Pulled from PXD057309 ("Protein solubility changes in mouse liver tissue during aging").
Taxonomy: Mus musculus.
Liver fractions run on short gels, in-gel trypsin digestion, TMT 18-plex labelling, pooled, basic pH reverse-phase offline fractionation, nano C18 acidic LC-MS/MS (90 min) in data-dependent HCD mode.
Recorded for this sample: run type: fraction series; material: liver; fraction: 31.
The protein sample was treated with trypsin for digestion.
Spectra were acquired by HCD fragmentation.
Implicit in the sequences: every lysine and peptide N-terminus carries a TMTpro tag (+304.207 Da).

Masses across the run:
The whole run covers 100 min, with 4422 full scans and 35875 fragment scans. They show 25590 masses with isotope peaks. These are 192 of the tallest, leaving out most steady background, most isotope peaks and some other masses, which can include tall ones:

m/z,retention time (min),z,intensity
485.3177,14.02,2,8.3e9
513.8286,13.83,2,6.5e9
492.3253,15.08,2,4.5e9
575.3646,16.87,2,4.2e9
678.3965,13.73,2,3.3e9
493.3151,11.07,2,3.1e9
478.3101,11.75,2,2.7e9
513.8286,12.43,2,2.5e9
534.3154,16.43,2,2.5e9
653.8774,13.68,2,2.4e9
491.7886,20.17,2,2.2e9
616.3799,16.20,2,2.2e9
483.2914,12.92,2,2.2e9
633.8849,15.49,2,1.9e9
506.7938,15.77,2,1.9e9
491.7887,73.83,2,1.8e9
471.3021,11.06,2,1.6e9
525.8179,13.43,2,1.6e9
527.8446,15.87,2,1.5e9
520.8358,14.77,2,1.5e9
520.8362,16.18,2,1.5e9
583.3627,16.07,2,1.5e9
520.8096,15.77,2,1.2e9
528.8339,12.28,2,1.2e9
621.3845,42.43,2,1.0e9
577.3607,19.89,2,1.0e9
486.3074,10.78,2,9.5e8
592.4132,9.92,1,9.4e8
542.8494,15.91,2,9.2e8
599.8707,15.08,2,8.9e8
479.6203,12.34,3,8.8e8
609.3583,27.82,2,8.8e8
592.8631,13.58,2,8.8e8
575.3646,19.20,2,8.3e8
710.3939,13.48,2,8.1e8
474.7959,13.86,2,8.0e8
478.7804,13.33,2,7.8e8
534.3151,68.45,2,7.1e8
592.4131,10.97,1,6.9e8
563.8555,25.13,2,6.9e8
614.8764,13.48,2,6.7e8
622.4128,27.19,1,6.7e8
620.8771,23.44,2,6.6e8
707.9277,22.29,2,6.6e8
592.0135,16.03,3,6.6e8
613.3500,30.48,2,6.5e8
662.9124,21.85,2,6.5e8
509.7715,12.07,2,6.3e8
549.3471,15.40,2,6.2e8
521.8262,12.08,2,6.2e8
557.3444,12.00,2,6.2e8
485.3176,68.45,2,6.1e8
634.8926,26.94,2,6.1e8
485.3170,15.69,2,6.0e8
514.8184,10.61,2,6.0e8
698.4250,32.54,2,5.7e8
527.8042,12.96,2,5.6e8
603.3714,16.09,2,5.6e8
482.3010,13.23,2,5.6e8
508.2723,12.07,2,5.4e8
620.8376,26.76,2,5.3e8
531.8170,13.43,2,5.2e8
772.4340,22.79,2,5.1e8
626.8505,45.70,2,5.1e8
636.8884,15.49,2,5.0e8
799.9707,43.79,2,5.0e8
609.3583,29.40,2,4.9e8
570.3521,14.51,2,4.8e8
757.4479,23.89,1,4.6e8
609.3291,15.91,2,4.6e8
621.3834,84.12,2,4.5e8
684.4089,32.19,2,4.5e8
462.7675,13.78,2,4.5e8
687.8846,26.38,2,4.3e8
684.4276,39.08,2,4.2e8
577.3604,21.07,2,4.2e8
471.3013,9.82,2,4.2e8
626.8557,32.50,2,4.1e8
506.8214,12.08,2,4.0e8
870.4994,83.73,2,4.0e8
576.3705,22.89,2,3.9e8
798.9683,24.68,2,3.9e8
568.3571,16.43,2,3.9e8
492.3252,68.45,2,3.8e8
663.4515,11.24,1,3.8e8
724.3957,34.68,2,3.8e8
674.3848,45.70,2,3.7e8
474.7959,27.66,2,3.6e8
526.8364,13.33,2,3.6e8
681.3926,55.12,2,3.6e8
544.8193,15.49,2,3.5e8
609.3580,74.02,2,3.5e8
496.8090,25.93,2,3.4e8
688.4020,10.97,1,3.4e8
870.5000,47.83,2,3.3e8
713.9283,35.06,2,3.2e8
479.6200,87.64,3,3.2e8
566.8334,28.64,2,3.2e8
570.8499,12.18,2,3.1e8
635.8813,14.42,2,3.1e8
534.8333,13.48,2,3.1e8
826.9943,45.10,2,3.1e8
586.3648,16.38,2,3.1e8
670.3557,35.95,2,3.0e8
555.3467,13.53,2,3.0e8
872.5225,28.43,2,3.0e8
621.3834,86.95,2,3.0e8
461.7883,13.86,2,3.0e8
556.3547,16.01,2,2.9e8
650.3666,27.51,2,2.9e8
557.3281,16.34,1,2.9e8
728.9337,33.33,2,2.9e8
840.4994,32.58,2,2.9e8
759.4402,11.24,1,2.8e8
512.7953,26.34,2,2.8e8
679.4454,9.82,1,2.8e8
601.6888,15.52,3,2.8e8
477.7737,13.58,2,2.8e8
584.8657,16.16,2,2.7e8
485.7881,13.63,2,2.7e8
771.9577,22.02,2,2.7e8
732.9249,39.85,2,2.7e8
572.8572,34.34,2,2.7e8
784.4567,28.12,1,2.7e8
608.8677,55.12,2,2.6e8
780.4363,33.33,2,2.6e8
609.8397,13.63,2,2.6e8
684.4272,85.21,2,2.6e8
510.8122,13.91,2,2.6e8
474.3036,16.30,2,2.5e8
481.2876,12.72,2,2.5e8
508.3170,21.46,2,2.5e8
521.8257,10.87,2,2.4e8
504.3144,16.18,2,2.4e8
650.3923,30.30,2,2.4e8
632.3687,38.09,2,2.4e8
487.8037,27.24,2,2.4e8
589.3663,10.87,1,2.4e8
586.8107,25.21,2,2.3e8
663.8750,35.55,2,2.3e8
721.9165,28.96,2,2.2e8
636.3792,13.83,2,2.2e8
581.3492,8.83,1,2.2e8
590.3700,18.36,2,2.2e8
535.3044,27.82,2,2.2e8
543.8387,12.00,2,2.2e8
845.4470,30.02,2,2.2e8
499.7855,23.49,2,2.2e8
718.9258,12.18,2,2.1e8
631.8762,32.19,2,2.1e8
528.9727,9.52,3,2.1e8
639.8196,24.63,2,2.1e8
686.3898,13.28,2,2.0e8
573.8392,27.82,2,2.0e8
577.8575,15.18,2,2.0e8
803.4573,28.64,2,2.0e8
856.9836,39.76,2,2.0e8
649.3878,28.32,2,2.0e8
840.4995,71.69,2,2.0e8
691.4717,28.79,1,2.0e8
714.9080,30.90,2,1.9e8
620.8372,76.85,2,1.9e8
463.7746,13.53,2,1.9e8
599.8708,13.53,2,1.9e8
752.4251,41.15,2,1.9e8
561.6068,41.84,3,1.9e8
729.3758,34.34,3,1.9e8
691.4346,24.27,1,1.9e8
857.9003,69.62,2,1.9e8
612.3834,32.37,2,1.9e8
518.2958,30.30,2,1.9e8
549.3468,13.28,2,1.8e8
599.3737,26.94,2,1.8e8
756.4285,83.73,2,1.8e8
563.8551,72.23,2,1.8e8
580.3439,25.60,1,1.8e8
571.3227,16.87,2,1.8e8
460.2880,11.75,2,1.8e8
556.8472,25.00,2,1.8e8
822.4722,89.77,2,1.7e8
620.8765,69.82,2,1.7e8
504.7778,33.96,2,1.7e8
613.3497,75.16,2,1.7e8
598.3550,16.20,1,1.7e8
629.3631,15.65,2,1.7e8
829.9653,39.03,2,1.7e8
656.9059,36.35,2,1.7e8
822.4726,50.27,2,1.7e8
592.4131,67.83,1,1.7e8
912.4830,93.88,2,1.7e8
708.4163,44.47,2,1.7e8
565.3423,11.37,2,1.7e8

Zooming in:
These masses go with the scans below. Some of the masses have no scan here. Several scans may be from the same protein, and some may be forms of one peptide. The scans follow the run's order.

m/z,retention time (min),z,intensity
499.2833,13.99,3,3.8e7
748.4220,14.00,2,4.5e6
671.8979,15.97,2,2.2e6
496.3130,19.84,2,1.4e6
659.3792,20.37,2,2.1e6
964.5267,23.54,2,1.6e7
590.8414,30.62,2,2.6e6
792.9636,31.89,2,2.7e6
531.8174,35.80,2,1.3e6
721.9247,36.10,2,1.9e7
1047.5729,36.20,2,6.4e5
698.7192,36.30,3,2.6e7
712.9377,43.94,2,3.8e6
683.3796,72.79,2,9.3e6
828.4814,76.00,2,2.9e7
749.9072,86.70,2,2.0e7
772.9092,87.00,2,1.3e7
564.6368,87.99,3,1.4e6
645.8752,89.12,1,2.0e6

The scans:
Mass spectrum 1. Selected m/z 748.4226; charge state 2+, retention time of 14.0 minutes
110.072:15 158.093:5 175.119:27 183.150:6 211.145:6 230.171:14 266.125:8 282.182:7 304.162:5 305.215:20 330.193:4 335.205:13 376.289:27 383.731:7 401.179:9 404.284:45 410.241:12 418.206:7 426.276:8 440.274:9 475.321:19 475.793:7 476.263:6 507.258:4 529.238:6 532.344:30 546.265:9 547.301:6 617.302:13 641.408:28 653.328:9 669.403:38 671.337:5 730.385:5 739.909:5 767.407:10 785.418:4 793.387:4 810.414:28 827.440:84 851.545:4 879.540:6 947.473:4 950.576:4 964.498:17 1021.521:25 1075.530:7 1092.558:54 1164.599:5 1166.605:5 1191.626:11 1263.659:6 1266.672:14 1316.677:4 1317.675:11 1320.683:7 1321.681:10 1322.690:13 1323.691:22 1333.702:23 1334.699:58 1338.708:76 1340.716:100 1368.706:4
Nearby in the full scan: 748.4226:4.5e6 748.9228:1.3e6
Putative peptide: VAGHPLAQNER
ID confidence: 0.99
Source protein: Sorting nexin-3 (Snx3, O70492)
Peak annotations:
110.072 imm(H)
158.093 y1-NH3
175.119 y1
183.150 int(PL-CO)
211.145 int(PL)
266.125 int(AGH)
282.182 int(PLA)
304.162 y2
305.215 whole tag
376.289 a1
383.731 b5^2
401.179 y3-NH3
404.284 b1
410.241 int(PLAQ)
418.206 y3
440.274 b6^2
475.321 b2
475.793 b7^2
529.238 y4-NH3
532.344 b3
546.265 y4
617.302 y5
641.408 a4
653.328 int(PLAQNE)
669.403 b4
730.385 y6
739.909 precursor-NH3^2
810.414 y7-NH3
827.440 y7
851.545 a6
879.540 b6
947.473 y8-NH3
950.576 b7
964.498 y8
1021.521 y9
1075.530 y10-NH3
1092.558 y10

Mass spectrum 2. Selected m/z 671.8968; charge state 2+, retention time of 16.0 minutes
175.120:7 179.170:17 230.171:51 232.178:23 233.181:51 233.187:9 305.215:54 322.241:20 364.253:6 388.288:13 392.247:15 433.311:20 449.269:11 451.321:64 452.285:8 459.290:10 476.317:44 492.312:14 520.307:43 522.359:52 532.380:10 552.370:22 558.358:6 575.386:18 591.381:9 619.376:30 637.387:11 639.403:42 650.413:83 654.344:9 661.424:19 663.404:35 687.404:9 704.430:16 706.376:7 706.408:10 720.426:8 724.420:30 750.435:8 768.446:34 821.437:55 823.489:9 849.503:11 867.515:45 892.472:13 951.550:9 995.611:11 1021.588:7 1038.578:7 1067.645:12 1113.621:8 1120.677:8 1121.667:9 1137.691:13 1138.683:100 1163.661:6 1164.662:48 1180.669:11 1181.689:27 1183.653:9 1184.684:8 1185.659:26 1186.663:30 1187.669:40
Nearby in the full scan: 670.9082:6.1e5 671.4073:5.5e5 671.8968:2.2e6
Putative peptide: SGAVSDAK
ID confidence: 0.99
Source protein: Transformation/transcription domain-associated protein (Trrap, Q80YV3)
Peak annotations:
305.215 whole tag
364.253 a1
392.247 b1
433.311 y1-H2O
449.269 b2
451.321 y1
492.312 a3
520.307 b3
522.359 y2
591.381 a4
619.376 b4
637.387 y3
706.408 b5
724.420 y4
821.437 b6
823.489 y5
892.472 b7
951.550 y7

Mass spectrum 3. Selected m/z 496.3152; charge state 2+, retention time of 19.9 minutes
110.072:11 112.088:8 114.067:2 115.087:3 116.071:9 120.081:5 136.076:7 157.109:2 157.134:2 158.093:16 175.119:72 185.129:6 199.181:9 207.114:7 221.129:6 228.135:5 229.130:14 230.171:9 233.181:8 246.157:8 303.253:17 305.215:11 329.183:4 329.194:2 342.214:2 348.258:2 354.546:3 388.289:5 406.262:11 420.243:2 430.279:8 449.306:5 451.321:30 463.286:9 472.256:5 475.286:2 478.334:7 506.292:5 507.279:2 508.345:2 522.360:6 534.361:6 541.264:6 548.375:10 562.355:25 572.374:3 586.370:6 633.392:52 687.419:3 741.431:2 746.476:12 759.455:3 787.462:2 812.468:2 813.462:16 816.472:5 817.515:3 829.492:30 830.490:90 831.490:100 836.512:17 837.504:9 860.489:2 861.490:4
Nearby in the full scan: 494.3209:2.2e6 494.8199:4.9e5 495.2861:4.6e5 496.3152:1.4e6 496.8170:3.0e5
Putative peptide: TGVAIAR
ID confidence: 0.99
Source protein: Nuclear pore membrane glycoprotein 210 (Nup210, Q9QY81)
Peak annotations:
112.088 imm(R-NH3)
157.109 y1-H2O
158.093 y1-NH3
175.119 y1
228.135 int(GVA)
229.130 y2-NH3
246.157 y2
305.215 whole tag
342.214 y3-NH3
406.262 b1
430.279 y4
463.286 b2
534.361 a3
562.355 b3
586.370 y6
633.392 b4
746.476 b5
817.515 b6

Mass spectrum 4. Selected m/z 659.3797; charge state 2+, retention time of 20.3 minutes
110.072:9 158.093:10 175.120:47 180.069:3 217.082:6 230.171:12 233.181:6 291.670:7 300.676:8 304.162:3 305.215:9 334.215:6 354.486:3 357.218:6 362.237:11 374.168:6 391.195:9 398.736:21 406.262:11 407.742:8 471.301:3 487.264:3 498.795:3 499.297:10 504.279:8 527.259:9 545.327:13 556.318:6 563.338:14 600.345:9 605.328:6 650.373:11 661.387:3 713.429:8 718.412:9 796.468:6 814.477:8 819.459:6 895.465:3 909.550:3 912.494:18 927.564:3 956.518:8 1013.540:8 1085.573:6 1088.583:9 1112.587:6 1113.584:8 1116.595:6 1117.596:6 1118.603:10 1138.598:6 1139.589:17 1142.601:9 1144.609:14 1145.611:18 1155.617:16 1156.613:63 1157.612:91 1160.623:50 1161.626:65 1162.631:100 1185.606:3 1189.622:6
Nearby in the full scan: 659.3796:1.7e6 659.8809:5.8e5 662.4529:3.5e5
Putative peptide: GHTLTLSER
ID confidence: 0.99
Source protein: Propionyl-CoA carboxylase alpha chain, mitochondrial (Pcca, Q91ZA3)
Peak annotations:
110.072 imm(H)
158.093 y1-NH3
175.120 y1
304.162 y2
305.215 whole tag
357.218 b4^2
362.237 b1
374.168 y3-NH3
391.195 y3
398.736 b5-H2O^2
407.742 b5^2
471.301 a2
498.795 b7-H2O^2
499.297 b2
504.279 y4
600.345 b3
605.328 y5
650.373 precursor-H2O^2
713.429 b4
718.412 y6
796.468 b5-H2O
814.477 b5
819.459 y7
909.550 b6-H2O
927.564 b6
956.518 y8

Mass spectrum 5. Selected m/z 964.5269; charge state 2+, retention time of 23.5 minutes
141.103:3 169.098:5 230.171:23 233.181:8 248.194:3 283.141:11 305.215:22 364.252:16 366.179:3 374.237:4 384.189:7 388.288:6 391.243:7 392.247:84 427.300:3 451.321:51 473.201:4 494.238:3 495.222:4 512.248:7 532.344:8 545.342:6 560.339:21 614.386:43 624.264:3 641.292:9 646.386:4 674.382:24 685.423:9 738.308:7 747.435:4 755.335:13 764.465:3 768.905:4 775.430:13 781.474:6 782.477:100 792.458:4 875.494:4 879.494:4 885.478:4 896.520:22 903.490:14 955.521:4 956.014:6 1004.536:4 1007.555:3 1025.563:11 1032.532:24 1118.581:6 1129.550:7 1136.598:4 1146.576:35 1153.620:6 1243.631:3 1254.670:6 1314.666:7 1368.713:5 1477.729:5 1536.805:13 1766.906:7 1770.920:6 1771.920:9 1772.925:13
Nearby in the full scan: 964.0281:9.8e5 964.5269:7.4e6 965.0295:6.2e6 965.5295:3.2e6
Putative peptide: SPANTQENPAYK
ID confidence: 0.99
Source protein: Peroxisomal acyl-coenzyme A oxidase 2 (Acox2, Q9QXD1)
Peak annotations:
141.103 int(PA-CO)
169.098 int(PA)
283.141 int(PAN)
305.215 whole tag
364.252 a1
384.189 int(PANT)
392.247 b1
451.321 y1
473.201 int(NTQE)
512.248 int(PANTQ)
532.344 a3
560.339 b3
614.386 y2
641.292 int(PANTQE)
646.386 a4
674.382 b4
685.423 y3
747.435 a5
764.465 y4-H2O
768.905 y11^2
775.430 b5
782.477 y4
875.494 a6
879.494 y5-NH3
885.478 b6-H2O
896.520 y5
903.490 b6
955.521 precursor-H2O^2
956.014 precursor-NH3^2
1004.536 a7
1007.555 y6-H2O
1025.563 y6
1032.532 b7
1118.581 a8
1129.550 b8-NH3
1136.598 y7-NH3
1146.576 b8
1153.620 y7
1243.631 b9
1254.670 y8
1314.666 b10
1368.713 y9
1477.729 b11
1536.805 y11

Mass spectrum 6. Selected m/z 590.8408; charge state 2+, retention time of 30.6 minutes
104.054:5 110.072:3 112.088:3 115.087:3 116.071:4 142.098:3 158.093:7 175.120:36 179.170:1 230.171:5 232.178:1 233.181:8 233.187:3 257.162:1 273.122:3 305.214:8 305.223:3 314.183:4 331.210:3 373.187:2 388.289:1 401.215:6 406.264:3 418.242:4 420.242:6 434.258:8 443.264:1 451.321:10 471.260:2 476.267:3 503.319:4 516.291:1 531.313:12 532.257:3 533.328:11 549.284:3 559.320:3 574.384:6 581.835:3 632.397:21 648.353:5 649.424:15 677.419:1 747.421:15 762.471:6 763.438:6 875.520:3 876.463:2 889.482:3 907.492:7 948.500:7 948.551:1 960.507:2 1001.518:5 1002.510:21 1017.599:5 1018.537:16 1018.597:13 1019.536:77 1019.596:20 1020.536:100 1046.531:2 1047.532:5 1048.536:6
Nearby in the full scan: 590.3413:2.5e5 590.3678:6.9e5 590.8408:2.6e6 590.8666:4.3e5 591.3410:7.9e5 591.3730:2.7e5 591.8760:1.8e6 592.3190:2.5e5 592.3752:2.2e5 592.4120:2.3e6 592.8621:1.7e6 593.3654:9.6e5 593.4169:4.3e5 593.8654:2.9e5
Putative peptide: EVVMSGVR
ID confidence: 0.99
Source protein: Lysyl oxidase homolog 3 (Loxl3, Q9Z175) (or a close relative)
Peak annotations:
104.054 imm(M)
112.088 imm(R-NH3)
158.093 y1-NH3
175.120 y1
257.162 y2-NH3
305.214 whole tag
314.183 y3-NH3
331.210 y3
401.215 y4-NH3
406.264 a1
418.242 y4
434.258 b1
532.257 y5-NH3
533.328 b2
549.284 y5
581.835 precursor-H2O^2
632.397 b3
648.353 y6
747.421 y7
763.438 b4
889.482 b6-H2O
907.492 b6

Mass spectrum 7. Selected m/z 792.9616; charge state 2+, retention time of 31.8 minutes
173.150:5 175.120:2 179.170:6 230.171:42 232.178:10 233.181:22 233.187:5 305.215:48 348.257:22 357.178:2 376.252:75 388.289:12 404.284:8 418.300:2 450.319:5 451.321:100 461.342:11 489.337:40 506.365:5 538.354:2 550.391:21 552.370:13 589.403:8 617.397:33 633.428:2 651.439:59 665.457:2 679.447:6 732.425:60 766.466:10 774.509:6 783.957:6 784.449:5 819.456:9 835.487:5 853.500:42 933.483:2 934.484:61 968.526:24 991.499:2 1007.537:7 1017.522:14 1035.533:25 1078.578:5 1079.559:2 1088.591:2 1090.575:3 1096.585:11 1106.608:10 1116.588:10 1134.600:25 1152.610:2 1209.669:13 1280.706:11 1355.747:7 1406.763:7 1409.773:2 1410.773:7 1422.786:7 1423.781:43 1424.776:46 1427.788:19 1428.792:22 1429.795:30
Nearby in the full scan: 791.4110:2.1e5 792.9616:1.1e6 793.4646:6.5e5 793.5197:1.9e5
Putative peptide: ALQDSDTVK
ID confidence: 0.99
Source protein: Torsin-1A-interacting protein 2 (Tor1aip2, Q8BYU6)
Peak annotations:
305.215 whole tag
348.257 a1
357.178 int(LQD)
376.252 b1
451.321 y1
461.342 a2
489.337 b2
550.391 y2
589.403 a3
617.397 b3
633.428 y3-H2O
651.439 y3
732.425 b4
766.466 y4
783.957 precursor-H2O^2
784.449 precursor-NH3^2
819.456 b5
835.487 y5-H2O
853.500 y5
934.484 b6
968.526 y6
1007.537 a7
1017.522 b7-H2O
1035.533 b7
1078.578 y7-H2O
1079.559 y7-NH3
1096.585 y7
1106.608 a8
1116.588 b8-H2O
1134.600 b8
1209.669 y8

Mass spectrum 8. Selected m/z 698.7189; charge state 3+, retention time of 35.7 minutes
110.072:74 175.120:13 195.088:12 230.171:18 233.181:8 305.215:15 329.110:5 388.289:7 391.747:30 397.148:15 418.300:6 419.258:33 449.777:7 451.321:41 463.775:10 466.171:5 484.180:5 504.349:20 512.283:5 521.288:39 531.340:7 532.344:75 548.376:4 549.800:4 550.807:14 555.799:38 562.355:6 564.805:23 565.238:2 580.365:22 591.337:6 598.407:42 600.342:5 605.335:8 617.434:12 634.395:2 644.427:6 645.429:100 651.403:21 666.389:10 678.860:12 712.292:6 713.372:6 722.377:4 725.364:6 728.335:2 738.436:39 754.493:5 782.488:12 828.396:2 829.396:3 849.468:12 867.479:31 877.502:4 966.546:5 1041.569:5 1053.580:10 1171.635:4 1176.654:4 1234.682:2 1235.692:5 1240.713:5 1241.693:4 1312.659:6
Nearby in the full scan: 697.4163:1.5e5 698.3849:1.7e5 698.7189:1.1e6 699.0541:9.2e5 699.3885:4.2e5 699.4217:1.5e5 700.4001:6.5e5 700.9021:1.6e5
Putative peptide: NIIHGSDSVESAEK
ID confidence: 0.99
Source protein: Nucleoside diphosphate kinase (Nme1nme2, E9PZF0)
Peak annotations:
110.072 imm(H)
195.088 int(HG)
305.215 whole tag
391.747 b4^2
397.148 int(HGSD)
419.258 b1
451.321 y1
463.775 b6^2
504.349 a2
512.283 b7-H2O^2
521.288 b7^2
532.344 b2
555.799 b8-H2O^2
562.355 y2-H2O
564.805 b8^2
580.365 y2
605.335 b9-H2O^2
617.434 a3
645.429 b3
651.403 y3
678.860 b10^2
713.372 b11-H2O^2
722.377 b11^2
725.364 y11^2
738.436 y4
754.493 a4
782.488 b4
849.468 y5-H2O
867.479 y5
966.546 y6
1041.569 b7
1053.580 y7
1312.659 y10

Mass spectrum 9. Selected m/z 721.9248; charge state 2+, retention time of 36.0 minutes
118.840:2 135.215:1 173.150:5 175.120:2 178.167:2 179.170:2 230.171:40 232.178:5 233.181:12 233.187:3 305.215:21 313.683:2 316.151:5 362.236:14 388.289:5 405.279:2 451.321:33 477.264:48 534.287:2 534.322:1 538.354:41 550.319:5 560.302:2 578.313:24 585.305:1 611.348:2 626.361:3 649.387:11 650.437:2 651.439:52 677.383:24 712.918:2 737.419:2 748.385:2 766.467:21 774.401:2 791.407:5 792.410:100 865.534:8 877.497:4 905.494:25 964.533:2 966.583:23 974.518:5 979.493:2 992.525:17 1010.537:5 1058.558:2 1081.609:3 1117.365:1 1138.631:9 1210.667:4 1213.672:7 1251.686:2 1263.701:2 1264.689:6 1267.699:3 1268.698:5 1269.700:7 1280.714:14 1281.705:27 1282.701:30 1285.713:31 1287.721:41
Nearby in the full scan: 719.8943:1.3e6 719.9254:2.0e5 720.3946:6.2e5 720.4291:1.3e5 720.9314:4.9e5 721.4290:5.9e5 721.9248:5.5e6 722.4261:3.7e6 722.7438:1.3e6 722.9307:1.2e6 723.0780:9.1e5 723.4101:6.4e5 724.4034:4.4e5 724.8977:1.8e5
Putative peptide: GDTVDLSK
ID confidence: 0.99
Source protein: Alpha-N-acetylglucosaminidase (Naglu, O88325)
Peak annotations:
305.215 whole tag
316.151 int(DTV)
362.236 b1
451.321 y1
477.264 b2
538.354 y2
550.319 a3
560.302 b3-H2O
578.313 b3
649.387 a4
651.439 y3
677.383 b4
712.918 precursor-H2O^2
766.467 y4
774.401 b5-H2O
792.410 b5
865.534 y5
877.497 a6
905.494 b6
964.533 a7
966.583 y6
974.518 b7-H2O
992.525 b7
1081.609 y7

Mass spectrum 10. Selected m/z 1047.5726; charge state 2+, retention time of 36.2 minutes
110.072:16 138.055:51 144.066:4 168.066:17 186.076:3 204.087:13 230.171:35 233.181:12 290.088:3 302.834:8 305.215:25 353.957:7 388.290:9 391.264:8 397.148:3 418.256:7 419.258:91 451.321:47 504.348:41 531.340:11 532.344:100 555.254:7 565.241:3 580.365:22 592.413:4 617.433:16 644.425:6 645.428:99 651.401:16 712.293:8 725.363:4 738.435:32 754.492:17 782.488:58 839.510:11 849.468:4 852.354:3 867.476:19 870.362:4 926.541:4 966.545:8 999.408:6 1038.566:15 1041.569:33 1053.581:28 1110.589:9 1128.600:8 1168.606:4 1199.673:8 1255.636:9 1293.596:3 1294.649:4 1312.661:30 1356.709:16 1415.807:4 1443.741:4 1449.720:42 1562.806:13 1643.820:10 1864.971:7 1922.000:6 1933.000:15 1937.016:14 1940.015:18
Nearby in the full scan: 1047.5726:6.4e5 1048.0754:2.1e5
Same neutral mass as scan 8, in a different charge state. Shared peaks include scan 8's y2, y3, y4, y5, y6, y7, y10 and y11^2.
Putative peptide: NIIHGSDSVESAEK
ID confidence: 0.99
Source protein: Nucleoside diphosphate kinase (Nme1nme2, E9PZF0)
Peak annotations:
110.072 imm(H)
305.215 whole tag
391.264 a1
397.148 int(HGSD)
419.258 b1
451.321 y1
504.348 a2
532.344 b2
580.365 y2
617.433 a3
645.428 b3
651.401 y3
725.363 y11^2
738.435 y4
754.492 a4
782.488 b4
839.510 b5
849.468 y5-H2O
867.476 y5
926.541 b6
966.545 y6
1038.566 precursor-H2O^2
1041.569 b7
1053.581 y7
1110.589 b8-H2O
1128.600 b8
1168.606 y8
1255.636 y9
1294.649 y10-H2O
1312.661 y10
1356.709 b10
1443.741 b11
1449.720 y11
1562.806 y12
1643.820 b13

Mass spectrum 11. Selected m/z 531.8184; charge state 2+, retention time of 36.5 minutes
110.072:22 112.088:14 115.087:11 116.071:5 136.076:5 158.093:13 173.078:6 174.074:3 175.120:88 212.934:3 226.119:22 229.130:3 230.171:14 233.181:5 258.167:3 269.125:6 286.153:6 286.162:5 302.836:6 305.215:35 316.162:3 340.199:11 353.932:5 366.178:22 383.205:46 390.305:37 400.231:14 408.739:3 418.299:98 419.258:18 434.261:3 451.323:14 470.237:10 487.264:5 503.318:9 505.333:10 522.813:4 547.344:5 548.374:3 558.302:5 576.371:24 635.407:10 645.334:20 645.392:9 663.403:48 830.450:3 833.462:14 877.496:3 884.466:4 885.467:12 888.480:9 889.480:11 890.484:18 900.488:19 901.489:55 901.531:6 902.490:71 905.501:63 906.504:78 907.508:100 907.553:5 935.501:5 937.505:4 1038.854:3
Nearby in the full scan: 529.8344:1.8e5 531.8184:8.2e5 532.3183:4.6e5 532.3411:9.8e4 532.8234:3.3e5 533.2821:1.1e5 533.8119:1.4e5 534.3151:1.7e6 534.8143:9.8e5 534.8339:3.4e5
Putative peptide: ISASPQR
ID confidence: 0.99
Source protein: Aspartyl aminopeptidase (Dnpep, Q9Z2W0)
Peak annotations:
112.088 imm(R-NH3)
158.093 y1-NH3
175.120 y1
286.153 y2-NH3
305.215 whole tag
383.205 y3-NH3
390.305 a1
400.231 y3
418.299 b1
470.237 y4-NH3
487.264 y4
505.333 b2
522.813 precursor-H2O^2
548.374 a3
558.302 y5
576.371 b3
635.407 a4
645.334 y6
645.392 b4-H2O
663.403 b4

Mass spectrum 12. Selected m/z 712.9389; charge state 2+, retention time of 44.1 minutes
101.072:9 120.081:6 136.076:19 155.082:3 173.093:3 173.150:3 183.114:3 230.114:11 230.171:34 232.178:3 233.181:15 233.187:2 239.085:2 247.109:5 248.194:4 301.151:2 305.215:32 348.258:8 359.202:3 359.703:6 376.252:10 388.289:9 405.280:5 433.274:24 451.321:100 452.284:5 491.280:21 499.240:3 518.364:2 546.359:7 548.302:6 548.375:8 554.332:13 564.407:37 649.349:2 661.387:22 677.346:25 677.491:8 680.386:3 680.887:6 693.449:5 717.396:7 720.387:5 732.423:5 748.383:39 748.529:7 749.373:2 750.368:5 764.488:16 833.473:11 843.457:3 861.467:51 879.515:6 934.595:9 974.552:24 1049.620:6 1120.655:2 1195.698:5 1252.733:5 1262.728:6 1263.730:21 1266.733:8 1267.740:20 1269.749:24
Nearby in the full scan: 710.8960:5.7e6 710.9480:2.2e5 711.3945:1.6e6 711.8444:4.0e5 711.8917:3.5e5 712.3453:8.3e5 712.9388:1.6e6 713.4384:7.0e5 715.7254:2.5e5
Putative peptide: ADGEAILK
ID confidence: 0.99
Source protein: Spermine synthase (Sms, P97355)
Peak annotations:
305.215 whole tag
348.258 a1
376.252 b1
451.321 y1
491.280 b2
548.302 b3
564.407 y2
649.349 a4
677.346 b4
677.491 y3
720.387 a5
748.383 b5
748.529 y4
833.473 a6
843.457 b6-H2O
861.467 b6
934.595 y6
974.552 b7
1049.620 y7

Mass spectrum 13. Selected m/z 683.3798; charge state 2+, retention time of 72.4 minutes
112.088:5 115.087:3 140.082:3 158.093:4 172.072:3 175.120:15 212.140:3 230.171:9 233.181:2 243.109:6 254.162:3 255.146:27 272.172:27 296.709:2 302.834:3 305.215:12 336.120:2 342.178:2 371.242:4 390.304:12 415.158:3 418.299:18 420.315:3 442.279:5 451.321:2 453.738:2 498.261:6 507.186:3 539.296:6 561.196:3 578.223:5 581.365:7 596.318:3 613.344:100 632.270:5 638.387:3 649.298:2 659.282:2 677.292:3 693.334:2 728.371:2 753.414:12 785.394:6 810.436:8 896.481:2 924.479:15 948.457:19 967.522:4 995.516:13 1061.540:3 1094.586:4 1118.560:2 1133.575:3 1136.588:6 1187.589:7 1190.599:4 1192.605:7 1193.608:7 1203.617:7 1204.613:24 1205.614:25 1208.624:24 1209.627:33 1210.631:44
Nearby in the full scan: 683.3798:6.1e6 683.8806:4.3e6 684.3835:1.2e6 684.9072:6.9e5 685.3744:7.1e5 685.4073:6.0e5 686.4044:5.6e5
Putative peptide: IYGDGNAVPR
ID confidence: 0.99
Source protein: Bifunctional UDP-N-acetylglucosamine 2-epimerase/N-acetylmannosamine kinase (Gne, Q91WG8)
Peak annotations:
112.088 imm(R-NH3)
158.093 y1-NH3
172.072 int(GN)
175.120 y1
243.109 int(GNA)
254.162 y2-H2O
255.146 y2-NH3
272.172 y2
305.215 whole tag
336.120 int(YGD)
342.178 int(GNAV)
371.242 y3
390.304 a1
418.299 b1
442.279 y4
539.296 y5-NH3
581.365 b2
596.318 y6-NH3
613.344 y6
638.387 b3
728.371 y7
753.414 b4
785.394 y8
810.436 b5
896.481 a6
924.479 b6
948.457 y9
967.522 a7
995.516 b7
1094.586 b8

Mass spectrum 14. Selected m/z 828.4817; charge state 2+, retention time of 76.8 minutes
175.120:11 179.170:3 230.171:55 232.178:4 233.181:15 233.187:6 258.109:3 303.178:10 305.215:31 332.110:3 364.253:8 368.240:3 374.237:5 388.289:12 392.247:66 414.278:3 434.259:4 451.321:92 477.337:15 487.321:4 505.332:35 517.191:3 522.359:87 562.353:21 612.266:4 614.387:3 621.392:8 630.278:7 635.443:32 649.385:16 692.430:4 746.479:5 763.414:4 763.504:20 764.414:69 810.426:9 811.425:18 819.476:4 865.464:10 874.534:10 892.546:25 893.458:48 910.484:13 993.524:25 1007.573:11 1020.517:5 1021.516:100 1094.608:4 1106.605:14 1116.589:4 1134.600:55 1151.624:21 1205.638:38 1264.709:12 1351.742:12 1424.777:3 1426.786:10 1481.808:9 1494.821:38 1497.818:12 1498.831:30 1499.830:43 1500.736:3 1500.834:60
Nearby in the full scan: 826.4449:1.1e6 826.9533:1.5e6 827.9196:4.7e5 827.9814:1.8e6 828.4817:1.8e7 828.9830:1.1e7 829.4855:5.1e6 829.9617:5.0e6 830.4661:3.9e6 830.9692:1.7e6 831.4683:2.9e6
Putative peptide: SLGSDEQIAK
ID confidence: 0.99
Source protein: Peroxisomal acyl-coenzyme A oxidase 2 (Acox2, Q9QXD1)
Peak annotations:
258.109 int(EQ)
305.215 whole tag
332.110 int(SDE)
364.253 a1
392.247 b1
451.321 y1
477.337 a2
487.321 b2-H2O
505.332 b2
522.359 y2
562.353 b3
621.392 a4
635.443 y3
649.385 b4
746.479 y4-NH3
763.504 y4
764.414 b5
819.476 precursor-H2O^2
865.464 a6
874.534 y5-H2O
892.546 y5
893.458 b6
993.524 a7
1007.573 y6
1021.516 b7
1094.608 y7
1106.605 a8
1116.589 b8-H2O
1134.600 b8
1151.624 y8
1205.638 b9
1264.709 y9

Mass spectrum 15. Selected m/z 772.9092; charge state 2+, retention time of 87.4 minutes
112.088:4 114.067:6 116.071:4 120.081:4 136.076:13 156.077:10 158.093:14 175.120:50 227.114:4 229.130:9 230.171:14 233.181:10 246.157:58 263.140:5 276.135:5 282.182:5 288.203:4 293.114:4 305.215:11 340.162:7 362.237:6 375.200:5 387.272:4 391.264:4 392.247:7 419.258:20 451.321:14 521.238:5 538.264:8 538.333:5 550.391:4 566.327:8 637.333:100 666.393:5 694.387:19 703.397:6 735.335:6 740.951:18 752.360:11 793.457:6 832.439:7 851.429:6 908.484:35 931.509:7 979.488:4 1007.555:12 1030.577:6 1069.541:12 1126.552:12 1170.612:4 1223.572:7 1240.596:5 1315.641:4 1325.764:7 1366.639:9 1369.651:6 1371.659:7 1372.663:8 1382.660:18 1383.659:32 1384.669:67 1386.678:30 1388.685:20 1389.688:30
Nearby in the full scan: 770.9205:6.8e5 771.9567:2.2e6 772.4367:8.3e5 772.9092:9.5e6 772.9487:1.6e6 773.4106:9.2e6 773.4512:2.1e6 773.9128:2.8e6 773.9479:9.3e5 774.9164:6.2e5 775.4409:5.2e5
Putative peptide: NFQVDVYEAR
ID confidence: 0.99
Source protein: Kynurenine 3-monooxygenase (Kmo, Q91WN4)
Peak annotations:
112.088 imm(R-NH3)
120.081 imm(F)
136.076 imm(Y)
158.093 y1-NH3
175.120 y1
229.130 y2-NH3
246.157 y2
263.140 int(VY)
276.135 int(FQ)
293.114 int(YE)
305.215 whole tag
375.200 y3
391.264 a1
419.258 b1
521.238 y4-NH3
538.264 y4
538.333 a2
566.327 b2
637.333 y5
666.393 a3
694.387 b3
735.335 y6-NH3
752.360 y6
793.457 b4
851.429 y7
908.484 b5
979.488 y8
1007.555 b6
1126.552 y9
1170.612 b7

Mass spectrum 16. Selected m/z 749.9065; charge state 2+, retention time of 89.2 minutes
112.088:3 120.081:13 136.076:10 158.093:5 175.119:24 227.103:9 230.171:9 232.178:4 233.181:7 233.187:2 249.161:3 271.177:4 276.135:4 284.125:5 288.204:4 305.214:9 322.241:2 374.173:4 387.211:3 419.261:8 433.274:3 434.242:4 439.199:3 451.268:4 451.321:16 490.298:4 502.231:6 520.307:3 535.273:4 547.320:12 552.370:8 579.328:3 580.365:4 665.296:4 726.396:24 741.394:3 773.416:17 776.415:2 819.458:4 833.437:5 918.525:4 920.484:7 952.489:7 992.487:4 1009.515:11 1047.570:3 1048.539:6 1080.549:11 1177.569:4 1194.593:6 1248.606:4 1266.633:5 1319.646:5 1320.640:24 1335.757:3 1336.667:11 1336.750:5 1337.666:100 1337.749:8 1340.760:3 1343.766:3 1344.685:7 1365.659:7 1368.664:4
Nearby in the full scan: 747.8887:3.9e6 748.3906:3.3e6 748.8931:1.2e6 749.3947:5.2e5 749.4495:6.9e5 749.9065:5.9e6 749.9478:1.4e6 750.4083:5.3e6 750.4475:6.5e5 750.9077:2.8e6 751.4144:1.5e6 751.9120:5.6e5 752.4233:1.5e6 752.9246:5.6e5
Putative peptide: NAGPEFQYIR
ID confidence: 0.99
Source protein: Collagen alpha-3(VI) chain (Col6a3, E9PWQ3)
Peak annotations:
112.088 imm(R-NH3)
120.081 imm(F)
136.076 imm(Y)
158.093 y1-NH3
175.119 y1
271.177 y2-NH3
284.125 int(GPE)
288.204 y2
305.214 whole tag
374.173 int(PEF)
419.261 b1
434.242 y3-NH3
439.199 int(FQY)
451.268 y3
490.298 b2
502.231 int(PEFQ)
547.320 b3
579.328 y4
665.296 int(PEFQY)
726.396 y5
741.394 precursor-NH3^2
773.416 b5
920.484 b6
952.489 y7
992.487 y8-NH3
1009.515 y8
1048.539 b7
1080.549 y9
1194.593 b8-NH3

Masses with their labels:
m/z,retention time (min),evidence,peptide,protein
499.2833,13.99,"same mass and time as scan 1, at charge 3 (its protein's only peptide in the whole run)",VAGHPLAQNER,Snx3 (rests on one peptide)
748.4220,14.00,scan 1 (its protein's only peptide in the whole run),VAGHPLAQNER,Snx3 (rests on one peptide)
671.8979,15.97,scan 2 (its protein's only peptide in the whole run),SGAVSDAK,Trrap (rests on one peptide)
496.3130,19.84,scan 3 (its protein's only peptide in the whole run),TGVAIAR,Nup210 (rests on one peptide)
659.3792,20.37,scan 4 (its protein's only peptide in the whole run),GHTLTLSER,Pcca (rests on one peptide)
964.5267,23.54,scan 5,SPANTQENPAYK,Acox2
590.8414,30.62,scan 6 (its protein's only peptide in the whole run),EVVMSGVR,Loxl3 (or a close relative) (rests on one peptide)
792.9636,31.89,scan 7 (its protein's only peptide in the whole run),ALQDSDTVK,Tor1aip2 (rests on one peptide)
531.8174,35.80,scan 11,ISASPQR,Dnpep
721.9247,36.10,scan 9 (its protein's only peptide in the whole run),GDTVDLSK,Naglu (rests on one peptide)
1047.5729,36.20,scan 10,NIIHGSDSVESAEK,Nme1nme2
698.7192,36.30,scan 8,NIIHGSDSVESAEK,Nme1nme2
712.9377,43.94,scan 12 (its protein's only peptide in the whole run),ADGEAILK,Sms (rests on one peptide)
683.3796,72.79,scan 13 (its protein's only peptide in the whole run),IYGDGNAVPR,Gne (rests on one peptide)
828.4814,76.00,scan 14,SLGSDEQIAK,Acox2
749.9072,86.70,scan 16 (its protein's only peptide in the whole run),NAGPEFQYIR,Col6a3 (rests on one peptide)
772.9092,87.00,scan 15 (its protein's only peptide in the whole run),NFQVDVYEAR,Kmo (rests on one peptide)
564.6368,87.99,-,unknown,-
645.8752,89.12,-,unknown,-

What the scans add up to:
- Scans 5 and 14: 2 peptides of Peroxisomal acyl-coenzyme A oxidase 2 (Acox2, Q9QXD1). These scans cover residues 128-137 and 656-667 of its 681 residues.